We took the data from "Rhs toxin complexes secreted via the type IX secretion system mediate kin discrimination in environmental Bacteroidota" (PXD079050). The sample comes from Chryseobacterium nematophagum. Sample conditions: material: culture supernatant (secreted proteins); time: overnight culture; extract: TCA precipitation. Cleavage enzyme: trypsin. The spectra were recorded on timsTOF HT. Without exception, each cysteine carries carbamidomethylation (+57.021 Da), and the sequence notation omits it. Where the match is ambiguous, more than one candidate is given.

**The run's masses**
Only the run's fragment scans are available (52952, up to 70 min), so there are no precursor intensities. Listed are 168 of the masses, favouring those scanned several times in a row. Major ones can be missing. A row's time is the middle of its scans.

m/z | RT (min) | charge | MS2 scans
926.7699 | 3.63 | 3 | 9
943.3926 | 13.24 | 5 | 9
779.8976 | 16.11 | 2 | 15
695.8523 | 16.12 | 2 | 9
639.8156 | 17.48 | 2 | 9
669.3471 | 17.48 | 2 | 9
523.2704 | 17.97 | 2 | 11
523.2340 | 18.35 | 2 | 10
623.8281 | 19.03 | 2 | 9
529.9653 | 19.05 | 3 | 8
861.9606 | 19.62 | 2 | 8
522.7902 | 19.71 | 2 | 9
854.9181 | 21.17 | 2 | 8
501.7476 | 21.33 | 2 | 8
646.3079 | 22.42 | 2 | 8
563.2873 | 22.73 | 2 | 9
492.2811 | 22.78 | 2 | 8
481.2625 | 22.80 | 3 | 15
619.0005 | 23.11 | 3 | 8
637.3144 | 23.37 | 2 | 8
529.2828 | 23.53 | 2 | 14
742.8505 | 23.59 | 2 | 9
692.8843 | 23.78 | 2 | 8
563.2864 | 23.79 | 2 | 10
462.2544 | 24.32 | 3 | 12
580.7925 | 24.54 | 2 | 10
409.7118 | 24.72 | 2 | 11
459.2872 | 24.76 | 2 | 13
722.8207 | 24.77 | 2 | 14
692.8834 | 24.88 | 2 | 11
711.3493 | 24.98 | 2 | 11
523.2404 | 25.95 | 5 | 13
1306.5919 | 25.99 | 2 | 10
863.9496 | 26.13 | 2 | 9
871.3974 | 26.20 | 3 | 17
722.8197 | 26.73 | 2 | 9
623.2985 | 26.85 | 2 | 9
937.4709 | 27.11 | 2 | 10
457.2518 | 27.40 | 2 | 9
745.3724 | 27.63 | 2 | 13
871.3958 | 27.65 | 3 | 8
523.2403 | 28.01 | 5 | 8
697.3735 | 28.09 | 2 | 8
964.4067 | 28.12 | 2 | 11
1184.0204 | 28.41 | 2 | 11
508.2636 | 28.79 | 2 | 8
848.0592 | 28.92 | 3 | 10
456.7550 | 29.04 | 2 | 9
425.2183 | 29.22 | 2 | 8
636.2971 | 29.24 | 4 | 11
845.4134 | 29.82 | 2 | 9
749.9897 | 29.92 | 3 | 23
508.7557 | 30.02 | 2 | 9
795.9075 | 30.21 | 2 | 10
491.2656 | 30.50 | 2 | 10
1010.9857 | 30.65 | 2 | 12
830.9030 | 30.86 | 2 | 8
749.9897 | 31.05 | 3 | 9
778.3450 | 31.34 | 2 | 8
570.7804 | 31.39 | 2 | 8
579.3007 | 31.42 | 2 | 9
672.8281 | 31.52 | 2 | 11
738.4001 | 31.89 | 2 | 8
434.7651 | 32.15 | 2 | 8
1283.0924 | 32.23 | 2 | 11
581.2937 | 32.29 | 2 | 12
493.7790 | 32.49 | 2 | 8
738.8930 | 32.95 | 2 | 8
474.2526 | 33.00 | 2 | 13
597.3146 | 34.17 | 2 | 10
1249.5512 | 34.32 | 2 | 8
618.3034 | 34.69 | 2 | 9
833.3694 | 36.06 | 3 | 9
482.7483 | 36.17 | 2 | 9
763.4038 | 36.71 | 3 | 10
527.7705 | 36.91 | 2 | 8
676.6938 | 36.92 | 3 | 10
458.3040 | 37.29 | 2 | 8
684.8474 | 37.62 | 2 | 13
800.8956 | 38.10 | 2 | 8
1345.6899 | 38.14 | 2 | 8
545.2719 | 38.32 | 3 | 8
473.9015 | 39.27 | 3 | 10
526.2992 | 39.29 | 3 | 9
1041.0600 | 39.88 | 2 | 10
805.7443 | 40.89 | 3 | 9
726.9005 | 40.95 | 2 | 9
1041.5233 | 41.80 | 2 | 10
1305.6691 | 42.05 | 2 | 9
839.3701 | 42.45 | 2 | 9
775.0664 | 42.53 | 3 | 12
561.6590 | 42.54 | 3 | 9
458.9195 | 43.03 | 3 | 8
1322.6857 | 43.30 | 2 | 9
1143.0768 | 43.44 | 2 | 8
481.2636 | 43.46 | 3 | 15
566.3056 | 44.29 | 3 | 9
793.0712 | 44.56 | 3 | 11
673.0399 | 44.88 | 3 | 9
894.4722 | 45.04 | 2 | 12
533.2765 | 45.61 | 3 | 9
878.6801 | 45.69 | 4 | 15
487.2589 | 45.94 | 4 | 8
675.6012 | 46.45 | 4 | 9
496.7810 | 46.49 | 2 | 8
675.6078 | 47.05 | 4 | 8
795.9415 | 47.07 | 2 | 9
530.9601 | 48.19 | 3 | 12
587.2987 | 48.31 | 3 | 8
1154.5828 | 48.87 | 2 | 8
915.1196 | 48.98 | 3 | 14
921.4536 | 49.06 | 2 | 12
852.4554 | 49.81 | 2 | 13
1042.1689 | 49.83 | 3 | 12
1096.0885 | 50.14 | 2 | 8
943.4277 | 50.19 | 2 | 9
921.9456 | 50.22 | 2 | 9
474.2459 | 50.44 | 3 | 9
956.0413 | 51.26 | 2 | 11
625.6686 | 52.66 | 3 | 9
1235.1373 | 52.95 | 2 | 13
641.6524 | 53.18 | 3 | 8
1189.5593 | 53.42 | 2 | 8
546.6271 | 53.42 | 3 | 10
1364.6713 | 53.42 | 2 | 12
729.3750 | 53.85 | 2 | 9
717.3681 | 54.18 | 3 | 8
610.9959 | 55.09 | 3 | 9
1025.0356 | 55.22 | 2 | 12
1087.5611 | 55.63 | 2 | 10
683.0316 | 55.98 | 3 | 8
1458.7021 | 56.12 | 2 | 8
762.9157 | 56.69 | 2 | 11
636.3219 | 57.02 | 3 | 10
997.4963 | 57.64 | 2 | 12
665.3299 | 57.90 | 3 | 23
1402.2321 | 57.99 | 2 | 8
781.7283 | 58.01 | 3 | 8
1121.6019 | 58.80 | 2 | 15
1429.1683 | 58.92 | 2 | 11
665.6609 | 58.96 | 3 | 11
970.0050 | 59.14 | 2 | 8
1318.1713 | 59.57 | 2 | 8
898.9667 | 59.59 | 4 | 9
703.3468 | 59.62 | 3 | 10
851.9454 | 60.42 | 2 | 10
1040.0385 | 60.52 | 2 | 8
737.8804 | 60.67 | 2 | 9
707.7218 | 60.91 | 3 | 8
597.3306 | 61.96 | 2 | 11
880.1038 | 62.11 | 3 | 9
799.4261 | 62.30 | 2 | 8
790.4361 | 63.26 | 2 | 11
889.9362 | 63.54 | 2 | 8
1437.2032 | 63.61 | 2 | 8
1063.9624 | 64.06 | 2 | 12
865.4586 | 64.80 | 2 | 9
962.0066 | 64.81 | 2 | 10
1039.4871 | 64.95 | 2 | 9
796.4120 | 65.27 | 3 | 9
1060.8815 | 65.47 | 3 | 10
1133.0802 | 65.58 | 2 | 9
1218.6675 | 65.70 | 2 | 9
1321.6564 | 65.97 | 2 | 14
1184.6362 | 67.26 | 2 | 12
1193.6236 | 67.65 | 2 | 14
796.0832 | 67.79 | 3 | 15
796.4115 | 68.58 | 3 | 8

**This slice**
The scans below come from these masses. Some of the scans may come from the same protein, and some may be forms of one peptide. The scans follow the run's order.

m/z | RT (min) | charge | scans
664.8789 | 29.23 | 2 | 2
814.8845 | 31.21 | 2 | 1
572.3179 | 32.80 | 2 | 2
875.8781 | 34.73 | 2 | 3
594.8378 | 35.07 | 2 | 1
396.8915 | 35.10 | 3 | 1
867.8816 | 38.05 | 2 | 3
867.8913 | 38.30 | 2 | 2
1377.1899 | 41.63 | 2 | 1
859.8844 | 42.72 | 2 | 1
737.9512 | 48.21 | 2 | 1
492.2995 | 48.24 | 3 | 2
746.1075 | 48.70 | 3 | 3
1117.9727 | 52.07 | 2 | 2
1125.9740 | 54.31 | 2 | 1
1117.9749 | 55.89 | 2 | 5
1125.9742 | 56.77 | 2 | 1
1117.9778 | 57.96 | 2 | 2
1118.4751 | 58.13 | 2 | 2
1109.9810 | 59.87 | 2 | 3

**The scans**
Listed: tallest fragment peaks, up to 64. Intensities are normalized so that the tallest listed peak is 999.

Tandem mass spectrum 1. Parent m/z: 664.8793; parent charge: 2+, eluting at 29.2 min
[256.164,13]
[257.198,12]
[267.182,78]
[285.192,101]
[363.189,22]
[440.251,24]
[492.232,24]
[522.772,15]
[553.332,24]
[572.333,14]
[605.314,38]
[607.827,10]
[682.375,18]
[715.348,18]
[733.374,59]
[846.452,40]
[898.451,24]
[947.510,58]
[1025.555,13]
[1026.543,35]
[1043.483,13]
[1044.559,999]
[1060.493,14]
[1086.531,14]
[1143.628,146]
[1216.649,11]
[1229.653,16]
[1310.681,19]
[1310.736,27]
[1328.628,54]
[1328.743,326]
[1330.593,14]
Peaks accounted for:
  257.198 a3
  267.182 b3-H2O
  285.192 b3
  363.189 y3
  440.251 PTLQ internal
  492.232 y4
  553.332 PTLQI internal
  605.314 y5
  682.375 PTLQIE internal
  733.374 y6
  846.452 y7
  947.510 y8
  1026.543 y9-H2O
  1044.559 y9
  1143.628 y10
  1328.743 parent
Possible identities: {"GKVPTLQIESEK": 0.99}
From: META domain-containing protein (D1632_12950, A0A3M7LAD6)

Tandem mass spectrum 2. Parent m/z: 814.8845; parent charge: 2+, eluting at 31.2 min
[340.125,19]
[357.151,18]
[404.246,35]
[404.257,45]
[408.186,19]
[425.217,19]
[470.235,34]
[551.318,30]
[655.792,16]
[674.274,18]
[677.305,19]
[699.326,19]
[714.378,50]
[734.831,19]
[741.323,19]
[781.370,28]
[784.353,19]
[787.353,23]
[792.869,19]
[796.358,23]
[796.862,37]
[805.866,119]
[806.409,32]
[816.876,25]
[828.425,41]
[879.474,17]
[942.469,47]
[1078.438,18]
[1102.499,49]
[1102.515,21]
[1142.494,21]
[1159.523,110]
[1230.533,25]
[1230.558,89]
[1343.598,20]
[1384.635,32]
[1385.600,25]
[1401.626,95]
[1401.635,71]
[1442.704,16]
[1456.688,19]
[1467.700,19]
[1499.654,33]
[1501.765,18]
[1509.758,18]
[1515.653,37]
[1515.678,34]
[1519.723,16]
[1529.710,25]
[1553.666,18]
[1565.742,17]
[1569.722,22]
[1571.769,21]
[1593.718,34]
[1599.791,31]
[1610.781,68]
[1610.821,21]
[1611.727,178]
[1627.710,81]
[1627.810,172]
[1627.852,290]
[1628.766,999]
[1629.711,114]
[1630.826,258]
Peaks accounted for:
  404.246 y4
  470.235 b5
  551.318 y5
  714.378 y6
  805.866 parent-H2O^2
  828.425 y7
  942.469 y8
  1078.438 b10
  1102.499 y9
  1142.494 y10-NH3
  1159.523 y10
  1230.558 y11
  1401.626 y13
  1515.653 y14
Possible identities: {"INGNAGCNNYFGTVK": 0.99}
From: META domain-containing protein (D1632_12950, A0A3M7LAD6)

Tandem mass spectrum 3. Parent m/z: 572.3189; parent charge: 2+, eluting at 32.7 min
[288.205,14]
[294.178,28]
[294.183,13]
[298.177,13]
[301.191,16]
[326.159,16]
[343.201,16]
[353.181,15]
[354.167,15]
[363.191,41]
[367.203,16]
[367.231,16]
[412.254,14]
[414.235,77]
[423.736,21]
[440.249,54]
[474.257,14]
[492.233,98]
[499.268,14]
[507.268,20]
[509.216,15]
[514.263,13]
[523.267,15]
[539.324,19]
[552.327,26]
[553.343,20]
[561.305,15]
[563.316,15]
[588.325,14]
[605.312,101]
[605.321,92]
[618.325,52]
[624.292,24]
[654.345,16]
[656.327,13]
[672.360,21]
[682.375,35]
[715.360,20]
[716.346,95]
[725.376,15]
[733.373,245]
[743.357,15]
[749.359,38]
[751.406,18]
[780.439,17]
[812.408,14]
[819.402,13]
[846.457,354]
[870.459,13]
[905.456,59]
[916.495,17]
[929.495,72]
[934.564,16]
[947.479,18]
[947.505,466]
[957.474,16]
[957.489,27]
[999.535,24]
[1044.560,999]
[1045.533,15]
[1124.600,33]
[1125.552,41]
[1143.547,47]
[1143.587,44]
Relative to scan 1, the neutral mass is about 185.12 Da lighter. Shared peaks include scan 1's y3, y4, y5, y6, y7, y8 and y9.
Peaks accounted for:
  298.177 b3
  343.201 TLQ internal
  363.191 y3
  423.736 y7^2
  440.249 PTLQ internal
  474.257 y8^2
  492.233 y4
  514.263 y9-NH3^2
  539.324 b5
  563.316 parent-H2O^2
  605.312 y5
  682.375 PTLQIE internal
  715.360 y6-H2O
  716.346 y6-NH3
  733.373 y6
  846.457 y7
  929.495 y8-H2O
  947.505 y8
  1044.560 y9
Possible identities: {"VPTLQIESEK": 0.99}
From: META domain-containing protein (D1632_12950, A0A3M7LAD6)

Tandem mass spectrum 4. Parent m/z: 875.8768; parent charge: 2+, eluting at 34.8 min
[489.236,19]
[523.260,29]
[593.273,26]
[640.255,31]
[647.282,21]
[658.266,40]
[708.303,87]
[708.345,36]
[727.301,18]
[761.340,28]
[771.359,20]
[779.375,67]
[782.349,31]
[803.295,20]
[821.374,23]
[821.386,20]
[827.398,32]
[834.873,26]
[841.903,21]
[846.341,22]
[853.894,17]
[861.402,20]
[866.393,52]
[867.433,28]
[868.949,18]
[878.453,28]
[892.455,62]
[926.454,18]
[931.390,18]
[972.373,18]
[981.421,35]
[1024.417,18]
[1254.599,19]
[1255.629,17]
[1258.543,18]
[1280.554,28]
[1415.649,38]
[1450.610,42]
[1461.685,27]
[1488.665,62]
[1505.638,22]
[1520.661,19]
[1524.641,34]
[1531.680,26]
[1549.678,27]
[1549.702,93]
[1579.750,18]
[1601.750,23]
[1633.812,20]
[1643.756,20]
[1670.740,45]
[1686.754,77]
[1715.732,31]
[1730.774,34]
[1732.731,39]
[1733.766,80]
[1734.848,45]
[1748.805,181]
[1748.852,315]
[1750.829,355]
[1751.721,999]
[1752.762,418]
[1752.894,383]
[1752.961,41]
Peaks accounted for:
  523.260 y5
  708.345 y7
  779.375 y8
  892.455 y9
  972.373 b9
  1254.599 y13
  1488.665 y15
Possible identities: {"M[Oxidation]DM[Oxidation]STGGFLAGQMGSTK": 0.90}
From: META domain-containing protein (D1632_12950, A0A3M7LAD6)

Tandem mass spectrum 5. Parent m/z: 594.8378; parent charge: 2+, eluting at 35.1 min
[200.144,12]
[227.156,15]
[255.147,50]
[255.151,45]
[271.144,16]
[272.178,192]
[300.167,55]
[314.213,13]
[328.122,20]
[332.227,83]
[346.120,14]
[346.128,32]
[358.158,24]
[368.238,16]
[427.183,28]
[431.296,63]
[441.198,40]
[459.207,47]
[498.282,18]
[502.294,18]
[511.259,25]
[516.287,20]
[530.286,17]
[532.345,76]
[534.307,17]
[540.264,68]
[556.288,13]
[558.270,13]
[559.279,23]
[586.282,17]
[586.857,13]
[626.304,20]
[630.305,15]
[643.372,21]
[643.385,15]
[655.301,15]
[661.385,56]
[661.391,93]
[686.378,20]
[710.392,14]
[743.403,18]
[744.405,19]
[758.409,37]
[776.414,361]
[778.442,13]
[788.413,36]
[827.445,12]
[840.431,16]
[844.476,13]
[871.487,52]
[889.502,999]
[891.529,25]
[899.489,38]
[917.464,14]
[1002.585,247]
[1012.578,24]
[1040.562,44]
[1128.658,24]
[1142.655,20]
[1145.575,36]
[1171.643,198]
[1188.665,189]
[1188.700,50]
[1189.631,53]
Peaks accounted for:
  272.178 a2
  300.167 b2
  332.227 y3
  358.158 LDE internal
  431.296 y4
  459.207 LDET internal
  532.345 y5
  643.372 y6-H2O
  661.385 y6
  758.409 y7-H2O
  776.414 y7
  871.487 y8-H2O
  889.502 y8
  1002.585 y9
  1188.665 parent
Possible identities: {"WILDETVKGK": 0.99}
From: META domain-containing protein (D1632_12950, A0A3M7LAD6)

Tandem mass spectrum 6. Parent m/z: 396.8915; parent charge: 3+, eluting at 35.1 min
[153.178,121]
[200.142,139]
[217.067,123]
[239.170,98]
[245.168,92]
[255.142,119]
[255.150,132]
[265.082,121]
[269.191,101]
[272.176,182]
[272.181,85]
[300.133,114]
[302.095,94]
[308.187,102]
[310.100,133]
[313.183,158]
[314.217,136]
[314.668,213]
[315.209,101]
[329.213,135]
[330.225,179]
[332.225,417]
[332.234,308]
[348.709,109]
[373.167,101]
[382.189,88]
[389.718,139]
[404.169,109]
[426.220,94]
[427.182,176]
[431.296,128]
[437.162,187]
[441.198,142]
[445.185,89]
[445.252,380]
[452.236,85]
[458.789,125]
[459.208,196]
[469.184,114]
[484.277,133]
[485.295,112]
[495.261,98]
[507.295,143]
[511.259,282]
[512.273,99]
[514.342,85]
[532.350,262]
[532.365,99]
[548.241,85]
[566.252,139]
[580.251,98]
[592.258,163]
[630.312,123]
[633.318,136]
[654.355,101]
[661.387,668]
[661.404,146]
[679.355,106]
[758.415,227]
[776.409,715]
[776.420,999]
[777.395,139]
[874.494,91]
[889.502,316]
The same neutral mass as scan 5, in a different charge state and at about the same time. The peaks in common include scan 5's y3, y4, y5, y6, y7 and y8.
Peaks accounted for:
  272.176 a2
  314.217 y3-H2O
  332.225 y3
  431.296 y4
  445.252 y8^2
  459.208 LDET internal
  514.342 y5-H2O
  532.350 y5
  661.387 y6
  758.415 y7-H2O
  776.420 y7
  889.502 y8
Possible identities: {"WILDETVKGK": 0.99}
From: META domain-containing protein (D1632_12950, A0A3M7LAD6)

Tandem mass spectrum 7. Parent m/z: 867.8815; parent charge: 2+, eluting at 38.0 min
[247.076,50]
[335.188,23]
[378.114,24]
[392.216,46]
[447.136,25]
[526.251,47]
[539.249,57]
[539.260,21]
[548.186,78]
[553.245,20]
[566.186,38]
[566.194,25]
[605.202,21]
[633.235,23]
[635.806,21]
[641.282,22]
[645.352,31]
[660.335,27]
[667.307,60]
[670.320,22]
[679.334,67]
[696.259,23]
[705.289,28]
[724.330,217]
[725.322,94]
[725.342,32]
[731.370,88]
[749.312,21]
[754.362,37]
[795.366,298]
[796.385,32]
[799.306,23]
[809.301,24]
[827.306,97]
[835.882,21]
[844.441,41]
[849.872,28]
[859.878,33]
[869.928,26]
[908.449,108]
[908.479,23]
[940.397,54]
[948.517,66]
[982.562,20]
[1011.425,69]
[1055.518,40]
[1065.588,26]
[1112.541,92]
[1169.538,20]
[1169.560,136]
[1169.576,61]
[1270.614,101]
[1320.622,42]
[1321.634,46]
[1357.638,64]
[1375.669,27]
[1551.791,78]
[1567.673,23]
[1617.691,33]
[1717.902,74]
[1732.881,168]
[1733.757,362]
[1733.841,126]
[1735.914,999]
Peaks accounted for:
  247.076 b2
  335.188 y3
  378.114 b3
  392.216 y4
  447.136 b4-H2O
  539.249 y5
  548.186 b5-H2O
  566.194 b5
  605.202 b6-H2O
  635.806 y13^2
  660.335 y7-CH4SO
  667.307 y6
  670.320 y14-H2O^2
  724.330 y7
  731.370 y8-CH4SO
  795.366 y8
  799.306 a8
  809.301 b8-H2O
  827.306 b8
  835.882 parent-CH4SO^2
  908.449 y9
  940.397 b9
  1011.425 b10
  1055.518 y10
  1112.541 y11
  1169.560 y12
  1270.614 y13
  1357.638 y14
Possible identities: {"MDMSTGGFLAGQM[Oxidation]GSTK": 0.99}
From: META domain-containing protein (D1632_12950, A0A3M7LAD6)

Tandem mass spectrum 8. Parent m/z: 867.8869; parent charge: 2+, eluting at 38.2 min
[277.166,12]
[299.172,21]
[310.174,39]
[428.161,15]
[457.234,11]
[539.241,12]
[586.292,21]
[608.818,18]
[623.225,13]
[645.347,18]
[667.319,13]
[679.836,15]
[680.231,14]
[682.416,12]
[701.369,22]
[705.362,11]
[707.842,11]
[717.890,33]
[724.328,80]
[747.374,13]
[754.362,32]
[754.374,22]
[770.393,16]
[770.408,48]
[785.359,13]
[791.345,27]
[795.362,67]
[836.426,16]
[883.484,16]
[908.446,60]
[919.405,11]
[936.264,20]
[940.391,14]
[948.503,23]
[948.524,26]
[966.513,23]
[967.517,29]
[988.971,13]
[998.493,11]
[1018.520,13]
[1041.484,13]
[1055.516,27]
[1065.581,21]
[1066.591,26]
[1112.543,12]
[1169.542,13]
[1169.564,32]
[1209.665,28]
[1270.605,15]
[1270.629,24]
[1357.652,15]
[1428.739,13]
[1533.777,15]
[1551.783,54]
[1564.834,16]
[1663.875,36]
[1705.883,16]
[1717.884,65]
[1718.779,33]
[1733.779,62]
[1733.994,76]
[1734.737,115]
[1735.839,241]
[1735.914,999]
Same precursor as scan 7 and at about the same time. The peaks in common include that scan's y7, y8, y9, y10, y11, y12, y13 and y14.
Peaks accounted for:
  539.241 y5
  623.225 b6
  667.319 y6
  680.231 b7
  724.328 y7
  795.362 y8
  908.446 y9
  940.391 b9
  1055.516 y10
  1112.543 y11
  1169.564 y12
  1270.605 y13
  1357.652 y14
  1734.737 parent
Possible identities: {"MDMSTGGFLAGQM[Oxidation]GSTK": 0.90}
From: META domain-containing protein (D1632_12950, A0A3M7LAD6)

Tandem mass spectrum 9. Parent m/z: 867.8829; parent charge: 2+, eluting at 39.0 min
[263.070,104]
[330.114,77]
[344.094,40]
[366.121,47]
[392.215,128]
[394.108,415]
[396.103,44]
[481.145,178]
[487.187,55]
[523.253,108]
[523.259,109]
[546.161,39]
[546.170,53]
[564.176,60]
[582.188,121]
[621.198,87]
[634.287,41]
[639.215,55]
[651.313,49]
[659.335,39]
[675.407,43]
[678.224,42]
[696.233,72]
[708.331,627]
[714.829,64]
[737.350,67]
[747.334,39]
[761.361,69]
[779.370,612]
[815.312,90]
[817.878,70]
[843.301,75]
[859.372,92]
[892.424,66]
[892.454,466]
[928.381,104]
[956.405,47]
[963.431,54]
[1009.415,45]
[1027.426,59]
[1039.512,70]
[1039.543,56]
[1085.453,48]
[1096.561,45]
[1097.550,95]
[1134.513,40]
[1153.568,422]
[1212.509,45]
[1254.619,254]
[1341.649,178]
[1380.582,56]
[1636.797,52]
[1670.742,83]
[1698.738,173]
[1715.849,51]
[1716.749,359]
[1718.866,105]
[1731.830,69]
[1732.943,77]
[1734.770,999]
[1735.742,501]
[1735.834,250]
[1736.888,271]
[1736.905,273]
Relative to scan 4, this peptide measures about 15.99 Da lighter. Recurring here: scan 4's y5, y7, y8, y9 and y13.
Peaks accounted for:
  263.070 b2
  330.114 b3-CH4SO
  366.121 a3
  392.215 y4
  394.108 b3
  481.145 b4
  523.253 y5
  564.176 b5-H2O
  582.188 b5
  621.198 b6-H2O
  634.287 y6-NH3
  639.215 b6
  651.313 y6
  678.224 b7-H2O
  696.233 b7
  708.331 y7
  761.361 y8-H2O
  779.370 y8
  815.312 a8
  843.301 b8
  859.372 parent-NH3^2
  892.454 y9
  1009.415 b10-H2O
  1027.426 b10
  1039.512 y10
  1096.561 y11
  1153.568 y12
  1212.509 b12
  1254.619 y13
  1341.649 y14
Possible identities: {"M[Oxidation]DMSTGGFLAGQMGSTK": 0.90, "MDM[Oxidation]STGGFLAGQMGSTK": 0.10}
From: META domain-containing protein (D1632_12950, A0A3M7LAD6)

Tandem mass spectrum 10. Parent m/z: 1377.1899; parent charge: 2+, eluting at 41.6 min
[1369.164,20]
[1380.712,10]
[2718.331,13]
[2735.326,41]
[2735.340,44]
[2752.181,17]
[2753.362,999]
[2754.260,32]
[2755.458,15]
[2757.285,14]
Peaks accounted for:
  2753.362 parent
Possible identities: {"VPTLQIESEKINGNAGCNNYFGTVK": 0.60}
From: META domain-containing protein (D1632_12950, A0A3M7LAD6), if the peptide is right

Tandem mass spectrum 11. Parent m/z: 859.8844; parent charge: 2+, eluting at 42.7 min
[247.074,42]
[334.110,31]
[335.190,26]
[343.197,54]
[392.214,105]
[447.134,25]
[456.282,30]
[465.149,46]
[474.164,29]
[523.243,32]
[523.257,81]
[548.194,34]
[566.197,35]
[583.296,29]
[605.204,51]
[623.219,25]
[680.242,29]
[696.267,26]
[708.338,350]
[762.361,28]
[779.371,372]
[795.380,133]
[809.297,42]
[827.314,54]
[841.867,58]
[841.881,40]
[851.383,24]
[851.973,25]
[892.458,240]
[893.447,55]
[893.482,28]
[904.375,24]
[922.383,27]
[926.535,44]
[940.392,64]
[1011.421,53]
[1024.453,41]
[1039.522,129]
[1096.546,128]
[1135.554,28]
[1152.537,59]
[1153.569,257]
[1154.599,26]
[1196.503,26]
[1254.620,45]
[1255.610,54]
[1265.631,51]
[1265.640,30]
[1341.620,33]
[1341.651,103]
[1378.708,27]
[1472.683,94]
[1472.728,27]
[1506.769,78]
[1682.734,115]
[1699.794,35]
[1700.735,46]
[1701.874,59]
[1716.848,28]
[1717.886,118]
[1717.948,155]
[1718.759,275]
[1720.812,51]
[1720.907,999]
Against scan 7, the neutral mass is about 15.99 Da lighter. Shared peaks include scan 7's b2, b5, b8, b9, b10, y3 and y4. Moved by the same mass: that scan's y5 to 523.257, y7 to 708.338, y8 to 779.371, y9 to 892.458, y10 to 1039.522.
Peaks accounted for:
  247.074 b2
  334.110 DMS internal
  335.190 y3
  392.214 y4
  447.134 b4-H2O
  465.149 b4
  523.257 y5
  548.194 b5-H2O
  566.197 b5
  605.204 b6-H2O
  623.219 b6
  680.242 b7
  708.338 y7
  779.371 y8
  809.297 b8-H2O
  827.314 b8
  851.383 parent-NH3^2
  892.458 y9
  922.383 b9-H2O
  940.392 b9
  1011.421 b10
  1039.522 y10
  1096.546 y11
  1135.554 y12-H2O
  1153.569 y12
  1196.503 b12
  1254.620 y13
  1341.651 y14
  1472.683 y15
  1718.759 parent
Possible identities: {"MDMSTGGFLAGQMGSTK": 0.99}
From: META domain-containing protein (D1632_12950, A0A3M7LAD6)

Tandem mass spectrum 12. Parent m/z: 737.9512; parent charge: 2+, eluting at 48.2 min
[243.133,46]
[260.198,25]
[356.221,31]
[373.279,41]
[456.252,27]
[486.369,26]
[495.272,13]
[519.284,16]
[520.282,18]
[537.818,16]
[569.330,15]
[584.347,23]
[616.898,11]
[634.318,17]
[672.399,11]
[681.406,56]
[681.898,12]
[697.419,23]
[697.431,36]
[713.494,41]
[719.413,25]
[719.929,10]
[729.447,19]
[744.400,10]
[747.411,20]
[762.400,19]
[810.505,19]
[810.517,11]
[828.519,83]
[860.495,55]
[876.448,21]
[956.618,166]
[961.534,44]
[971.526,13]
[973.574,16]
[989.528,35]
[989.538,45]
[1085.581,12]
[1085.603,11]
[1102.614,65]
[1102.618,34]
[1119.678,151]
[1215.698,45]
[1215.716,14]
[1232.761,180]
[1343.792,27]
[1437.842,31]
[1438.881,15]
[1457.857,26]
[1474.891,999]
Peaks accounted for:
  243.133 b2
  260.198 y2
  356.221 b3
  373.279 y3
  486.369 y4
  495.272 b8^2
  519.284 b4
  672.399 y11-H2O^2
  681.406 y11^2
  713.494 y6
  729.447 parent-NH3^2
  744.400 b6-H2O
  762.400 b6
  810.505 y7-H2O
  828.519 y7
  876.448 b7
  956.618 y8
  961.534 a8
  971.526 b8-H2O
  989.528 b8
  1085.581 b9-NH3
  1102.614 b9
  1119.678 y9
  1215.698 b10
  1215.716 y10-NH3
  1232.761 y10
  1343.792 y11-H2O
  1474.891 parent
Possible identities: {"LELYKDNLLLLK": 0.99}
From: META domain-containing protein (D1632_12950, A0A3M7LAD6)

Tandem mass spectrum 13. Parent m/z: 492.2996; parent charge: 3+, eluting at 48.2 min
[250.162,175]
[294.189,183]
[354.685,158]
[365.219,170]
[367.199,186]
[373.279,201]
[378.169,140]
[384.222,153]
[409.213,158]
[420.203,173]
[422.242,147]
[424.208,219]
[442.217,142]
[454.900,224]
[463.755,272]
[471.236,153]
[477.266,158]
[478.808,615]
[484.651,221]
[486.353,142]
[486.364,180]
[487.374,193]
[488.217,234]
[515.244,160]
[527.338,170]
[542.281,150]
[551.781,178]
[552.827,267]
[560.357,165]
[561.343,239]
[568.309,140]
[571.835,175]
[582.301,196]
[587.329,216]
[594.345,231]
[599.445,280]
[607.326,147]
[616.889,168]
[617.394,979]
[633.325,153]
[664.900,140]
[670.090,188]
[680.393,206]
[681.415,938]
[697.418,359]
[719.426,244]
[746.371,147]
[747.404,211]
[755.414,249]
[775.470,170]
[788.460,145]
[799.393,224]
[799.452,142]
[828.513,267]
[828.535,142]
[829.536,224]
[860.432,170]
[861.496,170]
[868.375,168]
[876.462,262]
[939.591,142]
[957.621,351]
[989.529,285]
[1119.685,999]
Same neutral mass as scan 12, at another charge and at about the same time. Shared peaks include scan 12's b7, b8, y3, y4, y7, y9 and y11^2.
Peaks accounted for:
  373.279 y3
  478.808 y8^2
  486.364 y4
  599.445 y5
  616.889 y10^2
  664.900 b11^2
  681.415 y11^2
  828.513 y7
  876.462 b7
  939.591 y8-NH3
  989.529 b8
  1119.685 y9
Possible identities: {"LELYKDNLLLLK": 0.99}
From: META domain-containing protein (D1632_12950, A0A3M7LAD6)

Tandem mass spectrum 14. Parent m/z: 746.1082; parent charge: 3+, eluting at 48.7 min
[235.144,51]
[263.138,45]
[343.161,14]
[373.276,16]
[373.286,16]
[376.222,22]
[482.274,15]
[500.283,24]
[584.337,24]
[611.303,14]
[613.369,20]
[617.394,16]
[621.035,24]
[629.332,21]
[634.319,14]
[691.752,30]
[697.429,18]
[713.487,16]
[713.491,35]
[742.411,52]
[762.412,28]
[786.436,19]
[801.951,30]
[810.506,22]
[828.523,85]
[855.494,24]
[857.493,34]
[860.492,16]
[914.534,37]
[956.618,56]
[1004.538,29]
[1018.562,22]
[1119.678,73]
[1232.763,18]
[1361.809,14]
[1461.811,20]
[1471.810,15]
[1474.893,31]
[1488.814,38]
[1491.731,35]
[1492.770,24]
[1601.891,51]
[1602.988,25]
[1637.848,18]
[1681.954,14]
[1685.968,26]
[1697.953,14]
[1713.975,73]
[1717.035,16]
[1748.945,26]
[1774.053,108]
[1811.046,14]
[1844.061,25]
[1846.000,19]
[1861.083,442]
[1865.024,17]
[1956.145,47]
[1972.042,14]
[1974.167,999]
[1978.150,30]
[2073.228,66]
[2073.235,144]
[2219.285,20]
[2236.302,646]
Relative to scan 12, the neutral mass is about 761.41 Da heavier. The peaks in common include scan 12's y3, y6, y7, y8, y9 and y10. Shifted by that mass: that scan's b2 to 1004.538 (b9 here), b7 to 1637.848 (b14 here).
Peaks accounted for:
  235.144 a2
  263.138 b2
  343.161 DNL internal
  373.276 y3
  376.222 b3
  621.035 y16^3
  634.319 b6
  691.752 y18^3
  713.491 y6
  762.412 b7
  810.506 y7-H2O
  828.523 y7
  857.493 b8-H2O
  956.618 y8
  1004.538 b9
  1119.678 y9
  1232.763 y10
  1361.809 y11
  1474.893 y12
  1602.988 y13
  1637.848 b14
  1717.035 y14
  1774.053 y15
  1844.061 y16-NH3
  1846.000 b16-H2O
  1861.083 y16
  1956.145 y17-H2O
  1974.167 y17
  2073.235 y18
  2236.302 parent
Possible identities: {"YVISGNKLELYKDNLLLLK": 0.99}
From: META domain-containing protein (D1632_12950, A0A3M7LAD6)

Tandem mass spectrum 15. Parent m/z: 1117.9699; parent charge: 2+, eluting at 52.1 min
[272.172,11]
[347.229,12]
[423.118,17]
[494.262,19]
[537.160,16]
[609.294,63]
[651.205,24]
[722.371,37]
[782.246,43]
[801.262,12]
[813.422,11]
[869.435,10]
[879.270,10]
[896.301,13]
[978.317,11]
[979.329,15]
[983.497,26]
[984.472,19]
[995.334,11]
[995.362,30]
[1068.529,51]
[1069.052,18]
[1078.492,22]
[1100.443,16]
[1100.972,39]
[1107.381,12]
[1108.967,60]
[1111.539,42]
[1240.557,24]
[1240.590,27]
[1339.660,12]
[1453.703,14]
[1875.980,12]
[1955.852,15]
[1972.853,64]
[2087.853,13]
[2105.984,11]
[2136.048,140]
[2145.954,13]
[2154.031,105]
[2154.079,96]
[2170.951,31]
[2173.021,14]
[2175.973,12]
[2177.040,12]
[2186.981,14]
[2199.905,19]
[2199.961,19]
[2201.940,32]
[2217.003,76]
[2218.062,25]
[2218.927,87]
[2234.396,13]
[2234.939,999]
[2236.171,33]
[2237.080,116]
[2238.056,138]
Peaks accounted for:
  347.229 y3
  423.118 b3
  494.262 y4
  537.160 b4
  609.294 y5
  651.205 b5
  722.371 y6
  782.246 b6
  869.435 y7
  879.270 b7-NH3
  896.301 b7
  978.317 b8-NH3
  983.497 y8
  995.362 b8
  1107.381 b9-NH3
  1108.967 parent-H2O^2
  1111.539 y9
  1240.590 y10
  1339.660 y11
  1453.703 y12
  1955.852 y16-NH3
  1972.853 y16
  2234.939 parent
Possible identities: {"MMCNNMNVEQNFLDM[Oxidation]ISK": 0.99}
From: META domain-containing protein (D1632_12950, A0A3M7LAD6)

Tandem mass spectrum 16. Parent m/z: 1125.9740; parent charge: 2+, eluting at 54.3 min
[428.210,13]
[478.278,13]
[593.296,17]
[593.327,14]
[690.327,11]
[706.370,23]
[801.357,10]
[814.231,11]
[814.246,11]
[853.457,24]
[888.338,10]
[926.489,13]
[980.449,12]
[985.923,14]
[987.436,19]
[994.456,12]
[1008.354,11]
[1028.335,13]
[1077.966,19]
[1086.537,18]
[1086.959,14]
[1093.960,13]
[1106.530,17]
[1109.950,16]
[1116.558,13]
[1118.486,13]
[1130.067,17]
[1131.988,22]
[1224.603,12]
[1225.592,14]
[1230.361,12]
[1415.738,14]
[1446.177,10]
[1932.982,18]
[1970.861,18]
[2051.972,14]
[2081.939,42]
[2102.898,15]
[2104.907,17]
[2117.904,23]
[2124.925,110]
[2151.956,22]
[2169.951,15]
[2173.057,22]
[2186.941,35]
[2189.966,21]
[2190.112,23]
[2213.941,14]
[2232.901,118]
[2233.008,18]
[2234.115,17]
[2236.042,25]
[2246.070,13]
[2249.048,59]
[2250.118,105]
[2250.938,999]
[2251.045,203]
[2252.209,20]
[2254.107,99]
Peaks accounted for:
  478.278 y4
  593.296 y5
  706.370 y6
  814.231 b6
  853.457 y7
  1224.603 y10
  2250.938 parent
Possible identities: {"M[Oxidation]MCNNM[Oxidation]NVEQNFLDMISK": 0.40, "MM[Oxidation]CNNM[Oxidation]NVEQNFLDMISK": 0.25, "M[Oxidation]M[Oxidation]CNNMNVEQNFLDMISK": 0.25}
From: META domain-containing protein (D1632_12950, A0A3M7LAD6)

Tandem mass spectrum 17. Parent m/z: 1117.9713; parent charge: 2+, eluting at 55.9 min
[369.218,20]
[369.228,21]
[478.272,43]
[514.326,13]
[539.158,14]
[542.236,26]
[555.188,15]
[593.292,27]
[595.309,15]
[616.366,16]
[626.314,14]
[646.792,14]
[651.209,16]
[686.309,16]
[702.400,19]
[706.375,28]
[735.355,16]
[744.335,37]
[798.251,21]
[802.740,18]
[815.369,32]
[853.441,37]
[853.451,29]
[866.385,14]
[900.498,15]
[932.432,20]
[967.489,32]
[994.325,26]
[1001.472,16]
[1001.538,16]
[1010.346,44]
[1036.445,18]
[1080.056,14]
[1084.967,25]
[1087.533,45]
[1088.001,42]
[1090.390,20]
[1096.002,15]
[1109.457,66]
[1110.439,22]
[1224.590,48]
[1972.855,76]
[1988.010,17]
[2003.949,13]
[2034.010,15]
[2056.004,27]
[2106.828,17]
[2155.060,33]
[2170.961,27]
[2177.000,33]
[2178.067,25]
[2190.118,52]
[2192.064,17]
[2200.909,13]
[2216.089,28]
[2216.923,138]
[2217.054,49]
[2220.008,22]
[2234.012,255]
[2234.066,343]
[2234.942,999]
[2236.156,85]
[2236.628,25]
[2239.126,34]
Peaks accounted for:
  478.272 y4
  593.292 y5
  651.209 b5
  706.375 y6
  798.251 b6
  853.451 y7
  967.489 y8
  994.325 b8-NH3
  1109.457 parent-NH3^2
  1224.590 y10
  1972.855 y16
  2234.942 parent
Possible identities: {"MMCNNM[Oxidation]NVEQNFLDMISK": 0.90}
From: META domain-containing protein (D1632_12950, A0A3M7LAD6)

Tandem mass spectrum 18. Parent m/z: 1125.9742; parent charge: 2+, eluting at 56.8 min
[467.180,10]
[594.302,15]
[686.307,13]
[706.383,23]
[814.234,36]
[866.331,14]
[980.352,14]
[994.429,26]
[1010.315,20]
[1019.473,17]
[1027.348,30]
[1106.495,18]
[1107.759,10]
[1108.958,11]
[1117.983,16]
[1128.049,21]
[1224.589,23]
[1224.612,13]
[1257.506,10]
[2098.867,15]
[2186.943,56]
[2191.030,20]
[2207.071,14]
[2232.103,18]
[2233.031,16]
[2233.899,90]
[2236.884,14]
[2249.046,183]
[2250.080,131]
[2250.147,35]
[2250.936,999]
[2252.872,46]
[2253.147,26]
Peaks accounted for:
  706.383 y6
  814.234 b6
  1010.315 b8-NH3
  1027.348 b8
  1224.589 y10
  2250.936 parent
Possible identities: {"M[Oxidation]MCNNM[Oxidation]NVEQNFLDMISK": 0.20, "MM[Oxidation]CNNM[Oxidation]NVEQNFLDMISK": 0.20, "M[Oxidation]M[Oxidation]CNNMNVEQNFLDMISK": 0.15}
From: META domain-containing protein (D1632_12950, A0A3M7LAD6), if the peptide is right

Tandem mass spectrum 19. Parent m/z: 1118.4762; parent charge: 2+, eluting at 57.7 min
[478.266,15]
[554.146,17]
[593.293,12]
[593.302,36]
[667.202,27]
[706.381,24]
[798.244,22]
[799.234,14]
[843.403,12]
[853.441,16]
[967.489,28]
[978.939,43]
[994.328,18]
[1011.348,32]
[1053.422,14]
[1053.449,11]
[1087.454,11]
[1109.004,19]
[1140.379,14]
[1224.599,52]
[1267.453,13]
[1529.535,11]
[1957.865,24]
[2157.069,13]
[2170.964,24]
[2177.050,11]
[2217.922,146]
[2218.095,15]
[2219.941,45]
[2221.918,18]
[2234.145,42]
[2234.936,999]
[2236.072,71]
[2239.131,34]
Peaks accounted for:
  478.266 y4
  593.293 y5
  667.202 b5
  706.381 y6
  798.244 b6
  853.441 y7
  967.489 y8
  978.939 y16^2
  994.328 b8-NH3
  1011.348 b8
  1140.379 b9
  1224.599 y10
  1529.535 b12
  2234.936 parent
Possible identities: {"M[Oxidation]MCNNMNVEQNFLDMISK with an M+1 precursor": 0.50, "MM[Oxidation]CNNMNVEQNFLDMISK with an M+1 precursor": 0.45}
From: META domain-containing protein (D1632_12950, A0A3M7LAD6)

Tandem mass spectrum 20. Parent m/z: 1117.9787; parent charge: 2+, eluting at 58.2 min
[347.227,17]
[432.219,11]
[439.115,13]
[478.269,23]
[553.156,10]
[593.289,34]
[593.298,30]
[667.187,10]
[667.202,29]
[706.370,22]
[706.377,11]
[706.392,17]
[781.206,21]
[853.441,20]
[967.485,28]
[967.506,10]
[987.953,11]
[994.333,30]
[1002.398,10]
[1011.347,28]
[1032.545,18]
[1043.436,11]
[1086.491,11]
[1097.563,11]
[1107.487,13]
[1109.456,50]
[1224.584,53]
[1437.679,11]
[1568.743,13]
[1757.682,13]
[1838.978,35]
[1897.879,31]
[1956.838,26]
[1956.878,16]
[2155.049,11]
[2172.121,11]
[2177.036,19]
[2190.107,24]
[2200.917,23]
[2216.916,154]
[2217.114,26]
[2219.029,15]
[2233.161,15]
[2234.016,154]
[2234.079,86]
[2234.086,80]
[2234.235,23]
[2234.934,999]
The same precursor as scan 17, but 2 min later. A modification may sit on another residue here, which would move the fragments between the two sites. The peaks in common include that scan's y4, y5, y6, y7, y8 and y10.
Peaks accounted for:
  347.227 y3
  439.115 b3
  478.269 y4
  553.156 b4
  593.298 y5
  667.202 b5
  706.377 y6
  781.206 b6-NH3
  853.441 y7
  967.485 y8
  994.333 b8-NH3
  1011.347 b8
  1109.456 parent-NH3^2
  1224.584 y10
  1437.679 y12
  1568.743 y13
  1757.682 b14
  1956.878 y16
  2234.934 parent
Possible identities: {"M[Oxidation]MCNNMNVEQNFLDMISK": 0.55, "MM[Oxidation]CNNMNVEQNFLDMISK": 0.45}
From: META domain-containing protein (D1632_12950, A0A3M7LAD6)

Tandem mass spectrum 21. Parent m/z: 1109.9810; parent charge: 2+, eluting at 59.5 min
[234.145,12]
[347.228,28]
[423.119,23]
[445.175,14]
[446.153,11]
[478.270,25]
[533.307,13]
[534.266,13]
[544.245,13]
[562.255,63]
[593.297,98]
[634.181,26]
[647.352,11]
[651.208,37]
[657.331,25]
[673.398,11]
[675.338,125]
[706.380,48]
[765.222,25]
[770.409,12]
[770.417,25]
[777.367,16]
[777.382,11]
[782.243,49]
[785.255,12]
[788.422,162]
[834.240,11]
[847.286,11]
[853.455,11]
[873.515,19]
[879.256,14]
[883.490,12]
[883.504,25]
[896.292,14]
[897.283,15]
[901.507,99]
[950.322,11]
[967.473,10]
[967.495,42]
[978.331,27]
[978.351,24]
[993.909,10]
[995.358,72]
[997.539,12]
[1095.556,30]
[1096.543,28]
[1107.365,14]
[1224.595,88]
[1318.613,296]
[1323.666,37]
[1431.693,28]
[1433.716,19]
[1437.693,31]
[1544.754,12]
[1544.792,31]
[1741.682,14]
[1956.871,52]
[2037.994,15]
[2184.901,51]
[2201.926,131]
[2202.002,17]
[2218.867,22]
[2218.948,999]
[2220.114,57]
Compared with scan 15, the neutral mass is about 15.98 Da lighter. The peaks in common include that scan's b3, b5, b6, b7, b8 and y3. Shifted by that mass: scan 15's y6 to 706.380, y7 to 853.455, y9 to 1095.556, y10 to 1224.595, y11 to 1323.666.
Peaks accounted for:
  234.145 y2
  347.228 y3
  423.119 b3
  478.270 y4
  593.297 y5
  634.181 b5-NH3
  651.208 b5
  706.380 y6
  765.222 b6-NH3
  782.243 b6
  853.455 y7
  879.256 b7-NH3
  896.292 b7
  967.495 y8
  978.331 b8-NH3
  995.358 b8
  1095.556 y9
  1107.365 b9-NH3
  1224.595 y10
  1323.666 y11
  1437.693 y12
  1741.682 b14
  1956.871 y16
  2218.948 parent
Possible identities: {"MMCNNMNVEQNFLDMISK": 0.99}
From: META domain-containing protein (D1632_12950, A0A3M7LAD6)

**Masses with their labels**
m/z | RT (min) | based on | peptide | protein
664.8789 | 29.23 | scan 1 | GKVPTLQIESEK | META domain-containing protein (A0A3M7LAD6)
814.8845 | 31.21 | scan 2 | INGNAGCNNYFGTVK | META domain-containing protein (A0A3M7LAD6)
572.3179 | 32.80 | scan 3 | VPTLQIESEK | META domain-containing protein (A0A3M7LAD6)
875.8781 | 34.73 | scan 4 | M[Oxidation]DM[Oxidation]STGGFLAGQMGSTK | META domain-containing protein (A0A3M7LAD6)
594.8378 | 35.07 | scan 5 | WILDETVKGK | META domain-containing protein (A0A3M7LAD6)
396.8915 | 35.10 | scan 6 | WILDETVKGK | META domain-containing protein (A0A3M7LAD6)
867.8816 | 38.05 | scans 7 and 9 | MDMSTGGFLAGQM[Oxidation]GSTK | META domain-containing protein (A0A3M7LAD6)
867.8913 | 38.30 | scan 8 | MDMSTGGFLAGQM[Oxidation]GSTK | META domain-containing protein (A0A3M7LAD6)
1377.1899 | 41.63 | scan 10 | VPTLQIESEKINGNAGCNNYFGTVK (uncertain) | META domain-containing protein (A0A3M7LAD6), if the peptide is right
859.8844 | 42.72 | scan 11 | MDMSTGGFLAGQMGSTK | META domain-containing protein (A0A3M7LAD6)
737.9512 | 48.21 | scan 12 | LELYKDNLLLLK | META domain-containing protein (A0A3M7LAD6)
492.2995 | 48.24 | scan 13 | LELYKDNLLLLK | META domain-containing protein (A0A3M7LAD6)
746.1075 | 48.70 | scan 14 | YVISGNKLELYKDNLLLLK | META domain-containing protein (A0A3M7LAD6)
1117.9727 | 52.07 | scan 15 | MMCNNMNVEQNFLDM[Oxidation]ISK | META domain-containing protein (A0A3M7LAD6)
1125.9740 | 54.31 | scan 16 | M[Oxidation]MCNNM[Oxidation]NVEQNFLDMISK (site uncertain) | META domain-containing protein (A0A3M7LAD6)
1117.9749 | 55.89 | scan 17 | MMCNNM[Oxidation]NVEQNFLDMISK | META domain-containing protein (A0A3M7LAD6)
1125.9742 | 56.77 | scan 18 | M[Oxidation]MCNNM[Oxidation]NVEQNFLDMISK (only a guess) | META domain-containing protein (A0A3M7LAD6), if the peptide is right
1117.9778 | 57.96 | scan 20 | M[Oxidation]MCNNMNVEQNFLDMISK (site uncertain) | META domain-containing protein (A0A3M7LAD6)
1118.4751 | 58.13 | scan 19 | M[Oxidation]MCNNMNVEQNFLDMISK with an M+1 precursor (site uncertain) | META domain-containing protein (A0A3M7LAD6)
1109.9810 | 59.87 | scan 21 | MMCNNMNVEQNFLDMISK | META domain-containing protein (A0A3M7LAD6)

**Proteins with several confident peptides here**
- Scans 1, 2, 3, 4, 5, 6, 7, 8, 9, 11, 12, 13, 14, 15, 16, 17, 19, 20 and 21: 8 peptides of META domain-containing protein (D1632_12950, A0A3M7LAD6). These scans cover residues 40-109 and 113-131 of its 136 residues. Scans 10 and 18 may belong here too.